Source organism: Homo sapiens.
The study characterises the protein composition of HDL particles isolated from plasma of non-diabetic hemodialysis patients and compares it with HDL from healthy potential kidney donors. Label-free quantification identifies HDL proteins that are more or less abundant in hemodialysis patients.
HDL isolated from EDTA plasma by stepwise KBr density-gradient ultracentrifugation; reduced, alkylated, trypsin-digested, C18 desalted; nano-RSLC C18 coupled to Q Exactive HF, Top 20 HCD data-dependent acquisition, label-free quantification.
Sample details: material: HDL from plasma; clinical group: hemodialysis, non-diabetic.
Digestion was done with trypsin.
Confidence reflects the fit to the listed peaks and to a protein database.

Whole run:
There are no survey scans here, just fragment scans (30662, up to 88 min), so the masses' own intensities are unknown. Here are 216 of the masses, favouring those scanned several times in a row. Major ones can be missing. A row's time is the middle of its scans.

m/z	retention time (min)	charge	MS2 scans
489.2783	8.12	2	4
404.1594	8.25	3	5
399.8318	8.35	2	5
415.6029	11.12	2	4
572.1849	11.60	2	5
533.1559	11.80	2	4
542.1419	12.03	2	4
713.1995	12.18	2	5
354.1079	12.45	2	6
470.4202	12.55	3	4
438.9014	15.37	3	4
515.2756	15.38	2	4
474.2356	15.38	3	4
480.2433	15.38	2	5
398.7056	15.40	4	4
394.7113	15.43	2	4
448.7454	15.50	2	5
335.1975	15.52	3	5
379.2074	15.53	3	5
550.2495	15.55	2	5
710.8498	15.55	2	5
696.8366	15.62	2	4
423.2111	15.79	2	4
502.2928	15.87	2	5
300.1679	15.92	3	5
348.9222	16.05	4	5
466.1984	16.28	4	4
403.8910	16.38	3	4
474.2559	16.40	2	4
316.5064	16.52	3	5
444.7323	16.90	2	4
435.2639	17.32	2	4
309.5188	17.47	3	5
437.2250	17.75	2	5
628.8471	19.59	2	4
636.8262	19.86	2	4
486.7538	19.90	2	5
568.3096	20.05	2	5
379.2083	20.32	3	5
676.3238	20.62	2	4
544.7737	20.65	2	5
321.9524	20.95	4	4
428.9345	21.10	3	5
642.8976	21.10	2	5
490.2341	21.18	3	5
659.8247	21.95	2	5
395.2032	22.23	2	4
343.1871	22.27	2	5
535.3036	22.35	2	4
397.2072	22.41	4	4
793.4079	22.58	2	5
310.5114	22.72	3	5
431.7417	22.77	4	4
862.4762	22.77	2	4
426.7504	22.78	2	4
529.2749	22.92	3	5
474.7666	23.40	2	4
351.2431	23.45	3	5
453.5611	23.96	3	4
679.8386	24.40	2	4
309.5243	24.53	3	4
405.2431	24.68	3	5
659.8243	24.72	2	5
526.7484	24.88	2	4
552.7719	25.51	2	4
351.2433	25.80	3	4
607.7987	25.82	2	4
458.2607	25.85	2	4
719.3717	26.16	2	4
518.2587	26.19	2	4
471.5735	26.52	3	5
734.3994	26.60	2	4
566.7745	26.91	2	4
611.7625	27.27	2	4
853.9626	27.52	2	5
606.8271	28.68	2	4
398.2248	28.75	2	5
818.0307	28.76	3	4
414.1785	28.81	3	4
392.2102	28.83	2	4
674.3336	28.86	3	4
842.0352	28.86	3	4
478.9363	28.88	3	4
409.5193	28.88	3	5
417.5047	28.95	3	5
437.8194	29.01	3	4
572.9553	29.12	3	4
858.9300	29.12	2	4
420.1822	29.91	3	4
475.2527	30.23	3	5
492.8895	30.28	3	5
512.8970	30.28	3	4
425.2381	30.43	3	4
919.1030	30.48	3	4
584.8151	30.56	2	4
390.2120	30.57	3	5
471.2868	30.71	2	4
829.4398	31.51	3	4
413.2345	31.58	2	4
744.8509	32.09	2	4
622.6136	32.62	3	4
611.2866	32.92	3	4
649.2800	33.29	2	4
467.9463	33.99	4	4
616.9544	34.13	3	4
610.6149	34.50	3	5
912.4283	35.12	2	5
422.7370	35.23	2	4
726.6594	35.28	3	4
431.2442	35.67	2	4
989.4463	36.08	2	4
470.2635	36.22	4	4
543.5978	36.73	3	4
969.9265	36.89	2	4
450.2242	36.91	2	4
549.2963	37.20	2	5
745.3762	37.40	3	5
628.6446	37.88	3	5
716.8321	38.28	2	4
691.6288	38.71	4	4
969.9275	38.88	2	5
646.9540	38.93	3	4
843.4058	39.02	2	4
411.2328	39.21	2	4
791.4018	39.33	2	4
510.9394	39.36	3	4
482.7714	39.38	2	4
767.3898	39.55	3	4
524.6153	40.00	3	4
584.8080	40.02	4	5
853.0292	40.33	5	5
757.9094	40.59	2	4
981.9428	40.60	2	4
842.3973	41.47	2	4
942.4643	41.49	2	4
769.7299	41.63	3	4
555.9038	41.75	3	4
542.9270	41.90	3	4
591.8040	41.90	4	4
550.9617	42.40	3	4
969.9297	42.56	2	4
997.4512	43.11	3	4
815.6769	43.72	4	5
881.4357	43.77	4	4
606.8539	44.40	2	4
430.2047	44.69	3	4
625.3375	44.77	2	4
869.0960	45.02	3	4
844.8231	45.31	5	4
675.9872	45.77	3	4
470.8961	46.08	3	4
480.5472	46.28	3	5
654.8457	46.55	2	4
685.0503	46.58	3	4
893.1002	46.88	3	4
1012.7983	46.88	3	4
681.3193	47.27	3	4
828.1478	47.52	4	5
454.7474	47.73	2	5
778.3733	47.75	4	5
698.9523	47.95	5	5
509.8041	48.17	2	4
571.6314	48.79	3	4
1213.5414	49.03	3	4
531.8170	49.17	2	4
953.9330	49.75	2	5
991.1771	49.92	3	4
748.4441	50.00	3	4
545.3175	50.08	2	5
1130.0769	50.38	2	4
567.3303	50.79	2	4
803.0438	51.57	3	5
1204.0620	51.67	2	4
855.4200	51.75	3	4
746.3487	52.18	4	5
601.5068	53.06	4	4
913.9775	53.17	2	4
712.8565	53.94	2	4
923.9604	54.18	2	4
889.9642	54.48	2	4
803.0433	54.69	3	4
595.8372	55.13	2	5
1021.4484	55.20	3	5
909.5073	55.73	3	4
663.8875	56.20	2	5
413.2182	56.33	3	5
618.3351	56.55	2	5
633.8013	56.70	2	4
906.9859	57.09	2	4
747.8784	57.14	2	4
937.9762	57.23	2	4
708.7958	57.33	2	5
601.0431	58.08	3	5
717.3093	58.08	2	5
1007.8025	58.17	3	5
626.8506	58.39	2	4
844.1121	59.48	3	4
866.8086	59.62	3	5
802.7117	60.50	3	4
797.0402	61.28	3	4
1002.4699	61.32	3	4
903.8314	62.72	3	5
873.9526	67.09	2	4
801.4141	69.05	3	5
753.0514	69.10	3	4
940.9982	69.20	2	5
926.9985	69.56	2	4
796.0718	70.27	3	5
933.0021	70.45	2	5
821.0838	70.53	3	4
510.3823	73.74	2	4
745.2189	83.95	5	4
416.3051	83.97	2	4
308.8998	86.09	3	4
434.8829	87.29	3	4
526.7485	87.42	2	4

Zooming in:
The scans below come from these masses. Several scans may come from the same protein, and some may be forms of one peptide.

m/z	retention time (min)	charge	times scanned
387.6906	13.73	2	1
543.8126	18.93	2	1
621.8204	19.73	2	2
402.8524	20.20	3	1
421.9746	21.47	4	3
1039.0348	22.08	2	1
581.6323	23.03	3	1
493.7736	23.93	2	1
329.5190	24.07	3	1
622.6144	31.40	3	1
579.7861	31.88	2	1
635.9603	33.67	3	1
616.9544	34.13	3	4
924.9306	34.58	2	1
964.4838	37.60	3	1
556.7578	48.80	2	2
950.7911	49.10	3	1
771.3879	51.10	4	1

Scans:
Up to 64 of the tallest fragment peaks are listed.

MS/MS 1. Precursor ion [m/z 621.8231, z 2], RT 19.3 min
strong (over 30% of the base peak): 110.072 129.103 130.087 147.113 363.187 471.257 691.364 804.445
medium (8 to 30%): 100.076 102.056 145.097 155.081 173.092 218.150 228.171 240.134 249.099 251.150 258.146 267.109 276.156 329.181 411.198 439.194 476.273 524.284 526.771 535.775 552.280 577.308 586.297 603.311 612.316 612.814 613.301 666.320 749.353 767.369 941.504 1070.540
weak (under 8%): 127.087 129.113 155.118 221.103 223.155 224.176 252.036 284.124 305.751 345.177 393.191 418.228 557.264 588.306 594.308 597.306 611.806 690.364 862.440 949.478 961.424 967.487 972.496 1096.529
Ions assigned:
E immonium	102.056
H immonium	110.072
y1-H2O	129.103
R immonium	129.113
y1-NH3	130.087
y1	147.113
y2-H2O	258.146
y2	276.156
y3-H2O	345.177
y3	363.187
y4	476.273
y5	577.308
p-H2O++	612.814
p-NH3++	613.301
b6	666.320
b7-H2O	749.353
b7	767.369
b8-H2O	862.440
b9-H2O	949.478
b9	967.487
b10	1096.529
Peptide candidates:
* VRTDGHTLSEK - toss-up
Source protein: CCR4-NOT transcription complex subunit 2 (CNOT2, Q9NZN8), if the peptide is right

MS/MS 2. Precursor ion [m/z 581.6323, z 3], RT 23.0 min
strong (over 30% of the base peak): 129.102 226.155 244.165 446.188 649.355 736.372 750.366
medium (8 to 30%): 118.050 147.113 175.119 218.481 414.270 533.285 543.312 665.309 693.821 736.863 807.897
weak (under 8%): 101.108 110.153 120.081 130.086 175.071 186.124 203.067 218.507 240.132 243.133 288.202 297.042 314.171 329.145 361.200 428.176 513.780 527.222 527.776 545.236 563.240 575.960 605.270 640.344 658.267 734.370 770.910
Ions assigned: no ion series assigned
Peptide candidates: unidentified

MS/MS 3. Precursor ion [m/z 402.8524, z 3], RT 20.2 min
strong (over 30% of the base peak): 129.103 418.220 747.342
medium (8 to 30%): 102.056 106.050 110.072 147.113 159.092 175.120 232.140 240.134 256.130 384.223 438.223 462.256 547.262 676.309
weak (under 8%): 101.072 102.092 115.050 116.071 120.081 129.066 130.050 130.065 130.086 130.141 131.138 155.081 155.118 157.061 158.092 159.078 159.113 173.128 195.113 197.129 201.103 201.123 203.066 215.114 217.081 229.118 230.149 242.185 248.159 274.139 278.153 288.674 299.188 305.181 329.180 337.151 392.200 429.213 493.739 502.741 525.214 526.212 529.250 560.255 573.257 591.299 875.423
Ions assigned:
E immonium	102.056
y1-NH3	158.092
W immonium	159.092
y1	175.120
y3-NH3++	201.103
b2	203.066
y2-NH3	215.114
y2	232.140
y4++	274.139
internal-EKA	329.180
y3	418.220
y7-H2O++	429.213
y7++	438.223
y8-H2O++	493.739
y8++	502.741
y4-H2O	529.250
y4	547.262
y9++	560.255
y5	676.309
y6	747.342
y7	875.423
Peptide candidates:
* SN[+0.9840]EKAEEWGR - near certain
Source protein: Serum amyloid A-4 protein (SAA4, P35542)

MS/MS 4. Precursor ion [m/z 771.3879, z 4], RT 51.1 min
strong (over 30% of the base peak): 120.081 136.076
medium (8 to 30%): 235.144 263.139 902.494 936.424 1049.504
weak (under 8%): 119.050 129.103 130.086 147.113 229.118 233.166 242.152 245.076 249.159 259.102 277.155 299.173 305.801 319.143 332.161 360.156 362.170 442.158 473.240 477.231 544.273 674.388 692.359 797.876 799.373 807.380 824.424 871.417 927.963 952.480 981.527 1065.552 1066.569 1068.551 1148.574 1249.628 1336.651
Ions assigned:
F immonium	120.081
y1-H2O	129.103
y1-NH3	130.086
Y immonium	136.076
y1	147.113
internal-ID	229.118
a2	235.144
internal-LQ	242.152
internal-ED	245.076
internal-YL-CO	249.159
internal-GNS	259.102
b2	263.139
internal-YL	277.155
internal-LQG	299.173
y4	477.231
b5-NH3	544.273
b6	674.388
y6	692.359
y15++	797.876
y7	807.380
y16++	871.417
b8	902.494
y17++	927.963
y8	936.424
y9	1049.504
y10	1148.574
y11	1249.628
y12	1336.651
Peptide candidates:
* VYLQGLIDC[+57.0215]YLFGNSSTVLEDSKSNEK selected as M+3 - very likely
Source protein: Serum amyloid A-4 protein (SAA4, P35542)

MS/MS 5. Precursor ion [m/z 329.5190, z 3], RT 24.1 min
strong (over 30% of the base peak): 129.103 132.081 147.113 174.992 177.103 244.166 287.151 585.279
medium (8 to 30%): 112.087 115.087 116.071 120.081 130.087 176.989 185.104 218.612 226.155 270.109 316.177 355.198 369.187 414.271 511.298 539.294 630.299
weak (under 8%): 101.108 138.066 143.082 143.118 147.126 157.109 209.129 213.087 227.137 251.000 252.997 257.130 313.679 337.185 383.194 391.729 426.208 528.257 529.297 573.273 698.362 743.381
Ions assigned:
K immonium	101.108
R-NH3 immonium	112.087
F immonium	120.081
y1-H2O	129.103
y1-NH3	130.087
y1	147.113
a1	177.103
y2-H2O	226.155
y2-NH3	227.137
y2	244.166
internal-PDG	270.109
y6++	313.679
internal-RPD	369.187
internal-PDGL	383.194
y7++	391.729
y4	414.271
internal-RPDG	426.208
y5	529.297
b4	573.273
b5	630.299
b6	743.381
Peptide candidates:
* [+57.0215]-FRPDGLPK - very likely
Source protein: Serum amyloid A-4 protein (SAA4, P35542)

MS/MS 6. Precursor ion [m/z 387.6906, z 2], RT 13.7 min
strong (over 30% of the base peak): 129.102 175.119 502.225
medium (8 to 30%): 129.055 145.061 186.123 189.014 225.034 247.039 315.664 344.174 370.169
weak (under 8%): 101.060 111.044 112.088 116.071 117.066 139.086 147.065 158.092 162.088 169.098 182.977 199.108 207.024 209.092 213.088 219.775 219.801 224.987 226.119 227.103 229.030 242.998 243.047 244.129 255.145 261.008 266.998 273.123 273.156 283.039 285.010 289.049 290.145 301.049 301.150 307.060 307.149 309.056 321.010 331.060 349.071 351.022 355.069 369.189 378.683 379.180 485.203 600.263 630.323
Ions assigned:
R-NH3 immonium	112.088
a2	117.066
b2	145.061
y1-NH3	158.092
y1	175.119
internal-GK	186.123
internal-DP	213.088
internal-KD	244.129
b3-H2O	255.145
y2-NH3	273.123
b3	273.156
y2	290.145
internal-GKD	301.150
y5-NH3++	307.149
y5++	315.664
y6++	344.174
y3-H2O	369.189
b4-H2O	370.169
p-H2O++	378.683
p-NH3++	379.180
y4-NH3	485.203
y4	502.225
b6	600.263
y5	630.323
Peptide candidates:
* SGKDPDR - very likely
Source protein: Serum amyloid A-4 protein (SAA4, P35542)

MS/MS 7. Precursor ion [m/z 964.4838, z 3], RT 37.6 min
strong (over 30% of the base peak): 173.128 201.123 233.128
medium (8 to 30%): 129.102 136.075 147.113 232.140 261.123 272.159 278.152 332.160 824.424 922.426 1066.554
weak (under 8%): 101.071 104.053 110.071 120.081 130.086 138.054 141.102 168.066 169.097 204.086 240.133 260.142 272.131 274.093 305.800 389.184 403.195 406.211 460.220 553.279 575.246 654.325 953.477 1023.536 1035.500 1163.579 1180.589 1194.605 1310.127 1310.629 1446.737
Ions assigned:
Q immonium	101.071
M immonium	104.053
H immonium	110.071
F immonium	120.081
y1-H2O	129.102
y1-NH3	130.086
Y immonium	136.075
internal-AP-CO	141.102
y1	147.113
internal-AP	169.097
a2	173.128
b2	201.123
y2-H2O	260.142
y2-NH3	261.123
b3	272.159
y2	278.152
internal-APY	332.160
y3-NH3	389.184
internal-APYA	403.195
y3	406.211
internal-PYAQ	460.220
y4	553.279
internal-PYAQD	575.246
y5	654.325
y7	824.424
y8	953.477
y17++	1023.536
y9	1066.554
y20++	1180.589
y10	1194.605
y22++	1310.629
Peptide candidates:
* SLAPYAQDTQEKLN[+0.9840]HQLEGLTFQMK - toss-up
* SLAPYAQDTQEKLNHQLEGLTFQMK selected as M+1 - long shot
* SLAPYAQ[+0.9840]DTQEKLNHQLEGLTFQMK - long shot
* SLAPYAQDTQ[+0.9840]EKLNHQLEGLTFQMK - long shot
Source protein: Apolipoprotein A-IV (APOA4, P06727)

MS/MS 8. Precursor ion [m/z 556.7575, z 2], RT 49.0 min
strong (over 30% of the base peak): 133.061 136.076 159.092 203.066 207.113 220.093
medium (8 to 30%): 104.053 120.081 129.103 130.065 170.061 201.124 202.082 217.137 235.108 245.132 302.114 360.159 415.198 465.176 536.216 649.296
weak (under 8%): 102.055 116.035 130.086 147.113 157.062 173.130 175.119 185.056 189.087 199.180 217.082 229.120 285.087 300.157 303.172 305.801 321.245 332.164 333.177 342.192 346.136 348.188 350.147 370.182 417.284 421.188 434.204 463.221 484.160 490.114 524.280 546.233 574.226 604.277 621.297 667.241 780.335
Ions assigned:
M immonium	104.053
y1-NH3	116.035
y1	133.061
Y immonium	136.076
W immonium	159.092
internal-IS-CO	173.130
internal-IS	201.124
y2-H2O	202.082
y2-NH3	203.066
a2	207.113
internal-IM-CO	217.137
y2	220.093
internal-DI	229.120
b2	235.108
internal-IM	245.132
internal-WD	302.114
internal-MIS	332.164
y3	333.177
internal-DIM	360.159
internal-WDI	415.198
b3	421.188
internal-YWD	465.176
b4	536.216
b5	649.296
b6	780.335
Peptide candidates:
* AYWDIMISN - near certain
Source protein: Serum amyloid A-4 protein (SAA4, P35542)

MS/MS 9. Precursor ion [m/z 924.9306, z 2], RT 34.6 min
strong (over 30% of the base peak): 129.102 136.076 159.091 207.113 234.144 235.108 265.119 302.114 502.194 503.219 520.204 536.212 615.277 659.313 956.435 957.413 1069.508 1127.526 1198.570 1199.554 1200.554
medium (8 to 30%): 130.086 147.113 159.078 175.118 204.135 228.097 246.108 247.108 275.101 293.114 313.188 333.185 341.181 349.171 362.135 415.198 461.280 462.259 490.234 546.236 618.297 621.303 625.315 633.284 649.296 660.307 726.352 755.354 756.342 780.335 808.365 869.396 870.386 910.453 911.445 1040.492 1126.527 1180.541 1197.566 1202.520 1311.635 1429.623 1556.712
Compared with scan 8, the neutral mass is about 736.35 Da heavier. The peaks in common include scan 8's b2, b4, b5 and b6. Shifted by that mass: scan 8's y1 to 869.396 (y7 here), y2 to 956.435 (y8 here), y3 to 1069.508 (y9 here).
Ions assigned:
Y immonium	136.076
W immonium	159.091
y1	175.118
a2	207.113
b2	235.108
internal-WDI	415.198
y4	490.234
b4	536.212
internal-WDIM	546.236
y5	618.297
a5	621.303
b5	649.296
y6	755.354
b6	780.335
y7	869.396
y8	956.435
y9	1069.508
y10	1200.554
Peptide candidates:
* AYWDIMISNHQNSNR - near certain
Source protein: Serum amyloid A-4 protein (SAA4, P35542)

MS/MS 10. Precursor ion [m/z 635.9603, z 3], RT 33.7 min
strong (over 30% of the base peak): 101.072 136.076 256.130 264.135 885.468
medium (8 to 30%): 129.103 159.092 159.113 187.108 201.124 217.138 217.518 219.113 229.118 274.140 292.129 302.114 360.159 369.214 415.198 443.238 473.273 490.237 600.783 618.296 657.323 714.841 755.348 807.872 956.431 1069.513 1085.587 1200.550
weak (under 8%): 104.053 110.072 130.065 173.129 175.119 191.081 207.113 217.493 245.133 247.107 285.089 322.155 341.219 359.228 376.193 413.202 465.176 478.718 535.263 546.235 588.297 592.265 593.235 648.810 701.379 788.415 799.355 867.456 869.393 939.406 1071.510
Relative to scan 9, this peptide measures about 57.01 Da heavier. The peaks in common include scan 9's y1, y4, y5, y6, y7, y8, y9 and y10. Shifted by that mass: that scan's b4 to 593.235.
Ions assigned:
a1	101.072
M immonium	104.053
H immonium	110.072
Y immonium	136.076
W immonium	159.092
internal-IS-CO	173.129
y1	175.119
internal-IS	201.124
internal-IM-CO	217.138
internal-DI	229.118
internal-IM	245.133
a2	264.135
b2	292.129
internal-WD	302.114
internal-DIM	360.159
y3	376.193
internal-WDI	415.198
internal-YWD	465.176
y8++	478.718
y4	490.237
y9++	535.263
internal-WDIM	546.235
y10-NH3++	592.265
b4	593.235
y10++	600.783
y5	618.296
y11-NH3++	648.810
y11++	657.323
y12++	714.841
y6	755.348
y13-NH3++	799.355
y13++	807.872
y7	869.393
y8-NH3	939.406
y8	956.431
y9	1069.513
y10	1200.550
Peptide candidates:
* [+57.0215]-AYWDIMISNHQNSNR - toss-up
Source protein: Serum amyloid A-4 protein (SAA4, P35542), if the peptide is right

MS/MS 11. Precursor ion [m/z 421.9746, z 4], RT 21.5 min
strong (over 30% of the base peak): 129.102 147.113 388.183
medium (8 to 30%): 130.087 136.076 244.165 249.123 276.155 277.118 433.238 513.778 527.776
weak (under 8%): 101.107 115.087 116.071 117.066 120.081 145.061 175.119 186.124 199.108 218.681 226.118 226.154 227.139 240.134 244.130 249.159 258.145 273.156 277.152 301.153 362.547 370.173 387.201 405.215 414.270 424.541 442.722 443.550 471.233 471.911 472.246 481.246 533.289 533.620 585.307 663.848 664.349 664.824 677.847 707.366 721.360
Against scan 5, the neutral mass is about 698.33 Da heavier. Shared peaks include that scan's y1, y2 and y4.
Ions assigned:
K immonium	101.107
a2	117.066
F immonium	120.081
y1-H2O	129.102
y1-NH3	130.087
b2	145.061
y1	147.113
internal-GK	186.124
y2-H2O	226.154
y2-NH3	227.139
internal-KD	244.130
y2	244.165
b3	273.156
internal-GKD	301.153
y9+++	362.547
b4-H2O	370.173
b4	388.183
y4	414.270
b11+++	424.541
y11+++	433.238
b12+++	443.550
b13+++	481.246
y14+++	533.289
y14+++ iso1	533.620
b12++	664.824
b13++	721.360
Peptide candidates:
* SGKDPDRFRPDGLPK - near certain
Source protein: Serum amyloid A-4 protein (SAA4, P35542)

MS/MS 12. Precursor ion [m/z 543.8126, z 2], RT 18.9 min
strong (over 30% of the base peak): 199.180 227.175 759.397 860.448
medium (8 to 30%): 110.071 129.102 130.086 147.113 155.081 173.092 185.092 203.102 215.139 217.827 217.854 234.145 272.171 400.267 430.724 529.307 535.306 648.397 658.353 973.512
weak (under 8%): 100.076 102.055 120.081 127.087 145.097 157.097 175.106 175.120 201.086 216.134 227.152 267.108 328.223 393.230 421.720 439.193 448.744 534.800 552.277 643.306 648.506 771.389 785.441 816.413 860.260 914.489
Ions assigned:
E immonium	102.055
internal-TT-CO	175.106
y1	175.120
internal-TT-H2O	185.092
a2	199.180
internal-TT	203.102
internal-LT	215.139
b2	227.175
y2	272.171
b3	328.223
y3	400.267
y7-H2O++	421.720
y7++	430.724
y4	529.307
p-H2O++	534.800
p-NH3++	535.306
y5	658.353
y6	759.397
y7	860.448
Peptide candidates:
* LLTTEEKPR - near certain
Source protein: Proline-rich acidic protein 1 (PRAP1, Q96NZ9)

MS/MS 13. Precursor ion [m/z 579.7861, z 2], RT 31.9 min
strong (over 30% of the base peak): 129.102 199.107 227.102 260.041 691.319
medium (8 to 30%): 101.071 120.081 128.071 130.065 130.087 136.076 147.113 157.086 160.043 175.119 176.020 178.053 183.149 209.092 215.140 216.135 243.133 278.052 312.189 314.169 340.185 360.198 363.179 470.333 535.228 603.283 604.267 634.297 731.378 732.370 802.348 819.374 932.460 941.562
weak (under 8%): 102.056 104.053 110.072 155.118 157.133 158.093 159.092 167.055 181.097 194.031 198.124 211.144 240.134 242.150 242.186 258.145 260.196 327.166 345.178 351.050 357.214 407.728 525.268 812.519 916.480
Ions assigned:
Q immonium	101.071
E immonium	102.056
M immonium	104.053
a1	128.071
y1-NH3	158.093
y1	175.119
a2	199.107
b2-H2O	209.092
b2	227.102
internal-LQ	242.150
a3	312.189
b3	340.185
y3	363.179
b5	525.268
y5	535.228
y6	634.297
y7	691.319
y8-NH3	802.348
y8	819.374
y9	932.460
Peptide candidates:
* [+26.0157]-EALQGVGDMGR - very likely
Source protein: Serum amyloid A-4 protein (SAA4, P35542)

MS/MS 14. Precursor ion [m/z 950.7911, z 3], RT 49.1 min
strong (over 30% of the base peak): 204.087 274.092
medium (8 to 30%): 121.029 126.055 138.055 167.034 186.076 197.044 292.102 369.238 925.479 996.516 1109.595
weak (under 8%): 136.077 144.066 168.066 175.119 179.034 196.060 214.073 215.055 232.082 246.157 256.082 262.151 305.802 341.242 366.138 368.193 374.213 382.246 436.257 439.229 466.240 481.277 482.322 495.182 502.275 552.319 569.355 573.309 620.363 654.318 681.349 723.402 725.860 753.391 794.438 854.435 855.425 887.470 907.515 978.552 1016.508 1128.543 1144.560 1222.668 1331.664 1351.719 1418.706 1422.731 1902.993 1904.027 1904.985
Ions assigned:
HexNAc fragment oxonium	138.055
HexNAc fragment oxonium	144.066
HexNAc-2H2O oxonium	168.066
y1	175.119
HexNAc-H2O oxonium	186.076
HexNAc oxonium	204.087
y2	262.151
NeuAc-H2O oxonium	274.092
NeuAc oxonium	292.102
HexHexNAc oxonium	366.138
y7-H2O++	368.193
y4	466.240
b6	481.277
b7	552.319
y6	654.318
b8	681.349
y7	753.391
b9	794.438
y8	854.435
b10	907.515
y9	925.479
b11	978.552
y10	996.516
y11	1109.595
y12	1222.668
y13	1351.719
y14	1422.731
Y0	1902.993
Peptide candidates:
* LAGPAAAELLAATVSTGFSR, carrying O-linked sugar of composition HexNAc1Hex1NeuAc2 (+947.323 Da) at an undetermined site - very likely
Source protein: Protein MENT (MENT, Q9BUN1)

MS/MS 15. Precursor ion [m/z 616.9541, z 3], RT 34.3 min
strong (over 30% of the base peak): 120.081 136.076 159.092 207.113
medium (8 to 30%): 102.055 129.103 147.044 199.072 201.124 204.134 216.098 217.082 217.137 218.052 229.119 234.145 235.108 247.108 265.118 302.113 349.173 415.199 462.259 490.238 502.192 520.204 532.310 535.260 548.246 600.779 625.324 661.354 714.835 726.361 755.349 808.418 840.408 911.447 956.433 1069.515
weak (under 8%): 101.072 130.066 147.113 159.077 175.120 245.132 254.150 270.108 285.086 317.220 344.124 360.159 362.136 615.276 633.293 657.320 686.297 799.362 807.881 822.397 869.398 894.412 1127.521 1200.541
Same neutral mass as scan 9, at another charge and at about the same time. The peaks in common include scan 9's b2, y1, y4, y6, y7, y8, y9 and y10.
Ions assigned:
Q immonium	101.072
Y immonium	136.076
W immonium	159.092
y1	175.120
internal-IS	201.124
a2	207.113
internal-IM-CO	217.137
internal-DI	229.119
b2	235.108
internal-IM	245.132
internal-WD	302.113
internal-DIM	360.159
internal-WDI	415.199
y4	490.238
y9++	535.260
y10++	600.779
y11++	657.320
y12++	714.835
y6	755.349
y13-NH3++	799.362
y13++	807.881
y7	869.398
y8	956.433
y9	1069.515
y10	1200.541
Peptide candidates:
* AYWDIMISNHQNSNR - near certain
Source protein: Serum amyloid A-4 protein (SAA4, P35542)

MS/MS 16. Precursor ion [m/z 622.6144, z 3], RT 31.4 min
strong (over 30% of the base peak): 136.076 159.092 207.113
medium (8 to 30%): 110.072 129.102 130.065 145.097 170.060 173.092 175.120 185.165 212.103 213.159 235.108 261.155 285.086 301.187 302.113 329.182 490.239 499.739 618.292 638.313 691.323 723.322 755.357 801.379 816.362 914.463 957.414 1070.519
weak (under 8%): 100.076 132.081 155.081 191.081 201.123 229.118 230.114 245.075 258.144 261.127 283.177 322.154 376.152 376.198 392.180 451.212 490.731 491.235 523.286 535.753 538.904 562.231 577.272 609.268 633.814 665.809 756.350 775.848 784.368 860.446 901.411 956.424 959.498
Against scan 9, this peptide measures about 16.97 Da heavier. Shared peaks include scan 9's b2, y1, y4, y5 and y6.
Ions assigned:
H immonium	110.072
Y immonium	136.076
W immonium	159.092
y1	175.120
internal-IS	201.123
a2	207.113
internal-DI	229.118
b2	235.108
internal-IM[+15.9949]	261.127
internal-WD	302.113
internal-DIM[+15.9949]	376.152
y3	376.198
y4	490.239
y9++	535.753
internal-WDIM[+15.9949]	562.231
y10-CH4SO++	577.272
y10++	609.268
y5	618.292
y11-CH4SO++	633.814
y11++	665.809
y12-CH4SO++	691.323
y12++	723.322
y6	755.357
y13-CH4SO++	784.368
y13++	816.362
y8	957.414
Peptide candidates:
* AYWDIM[+15.9949]ISN[+0.9840]HQNSNR - very likely
Source protein: Serum amyloid A-4 protein (SAA4, P35542)

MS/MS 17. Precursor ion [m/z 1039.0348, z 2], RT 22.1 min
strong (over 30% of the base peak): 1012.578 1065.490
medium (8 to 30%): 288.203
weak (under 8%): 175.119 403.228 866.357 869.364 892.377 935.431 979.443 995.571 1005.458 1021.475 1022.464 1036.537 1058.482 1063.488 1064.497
Ions assigned: no ion series assigned
Peptide candidates: no peptide assigned

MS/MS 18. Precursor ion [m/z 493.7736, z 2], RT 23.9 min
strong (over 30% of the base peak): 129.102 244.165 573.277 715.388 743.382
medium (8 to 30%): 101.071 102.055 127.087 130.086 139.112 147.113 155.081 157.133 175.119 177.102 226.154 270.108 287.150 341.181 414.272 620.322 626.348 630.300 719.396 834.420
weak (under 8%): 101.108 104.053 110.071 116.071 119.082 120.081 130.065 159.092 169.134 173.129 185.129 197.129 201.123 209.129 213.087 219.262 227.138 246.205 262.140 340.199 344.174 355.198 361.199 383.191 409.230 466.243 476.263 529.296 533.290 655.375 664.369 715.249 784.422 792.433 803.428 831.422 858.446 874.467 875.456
The same neutral mass as scan 5, in a different charge state and at about the same time. Recurring here: that scan's b4, b5, b6, y1, y2, y4 and y5.
Ions assigned:
K immonium	101.108
F immonium	120.081
y1-H2O	129.102
y1-NH3	130.086
y1	147.113
a1	177.102
internal-PD	213.087
y2-H2O	226.154
y2-NH3	227.138
y2	244.165
internal-PDG	270.108
b2-NH3	344.174
b2	361.199
internal-PDGL	383.191
y4	414.272
y5	529.296
b4	573.277
y6	626.348
b5	630.300
a6	715.388
b6	743.382
Peptide candidates:
* [+57.0215]-FRPDGLPK - likely
Source protein: Serum amyloid A-4 protein (SAA4, P35542), if the peptide is right

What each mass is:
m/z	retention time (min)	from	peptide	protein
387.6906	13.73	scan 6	SGKDPDR	SAA4
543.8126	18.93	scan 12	LLTTEEKPR	PRAP1
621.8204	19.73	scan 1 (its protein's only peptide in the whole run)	VRTDGHTLSEK (uncertain)	CNOT2, if the peptide is right (rests on one peptide)
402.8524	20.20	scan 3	SN[+0.9840]EKAEEWGR	SAA4
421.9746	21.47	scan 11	SGKDPDRFRPDGLPK	SAA4
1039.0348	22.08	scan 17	unknown	-
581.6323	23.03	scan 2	unknown	-
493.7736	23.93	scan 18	[+57.0215]-FRPDGLPK (uncertain)	SAA4, if the peptide is right
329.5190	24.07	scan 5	[+57.0215]-FRPDGLPK	SAA4
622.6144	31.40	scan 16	AYWDIM[+15.9949]ISN[+0.9840]HQNSNR	SAA4
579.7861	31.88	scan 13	[+26.0157]-EALQGVGDMGR	SAA4
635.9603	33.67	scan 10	[+57.0215]-AYWDIMISNHQNSNR (uncertain)	SAA4, if the peptide is right
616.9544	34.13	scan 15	AYWDIMISNHQNSNR	SAA4
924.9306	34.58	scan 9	AYWDIMISNHQNSNR	SAA4
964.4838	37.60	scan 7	SLAPYAQDTQEKLN[+0.9840]HQLEGLTFQMK (modification uncertain)	APOA4
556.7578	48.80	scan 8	AYWDIMISN	SAA4
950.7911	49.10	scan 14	LAGPAAAELLAATVSTGFSR, carrying O-linked sugar of composition HexNAc1Hex1NeuAc2 (+947.323 Da) at an undetermined site	MENT
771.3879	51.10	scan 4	VYLQGLIDC[+57.0215]YLFGNSSTVLEDSKSNEK selected as M+3	SAA4

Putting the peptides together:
- Scans 3, 4, 5, 6, 8, 9, 11, 13, 15 and 16: 8 peptides of Serum amyloid A-4 protein (SAA4, P35542). These scans cover residues 27-52 and 81-128 of its 130 residues. Scans 10 and 18 may belong here too.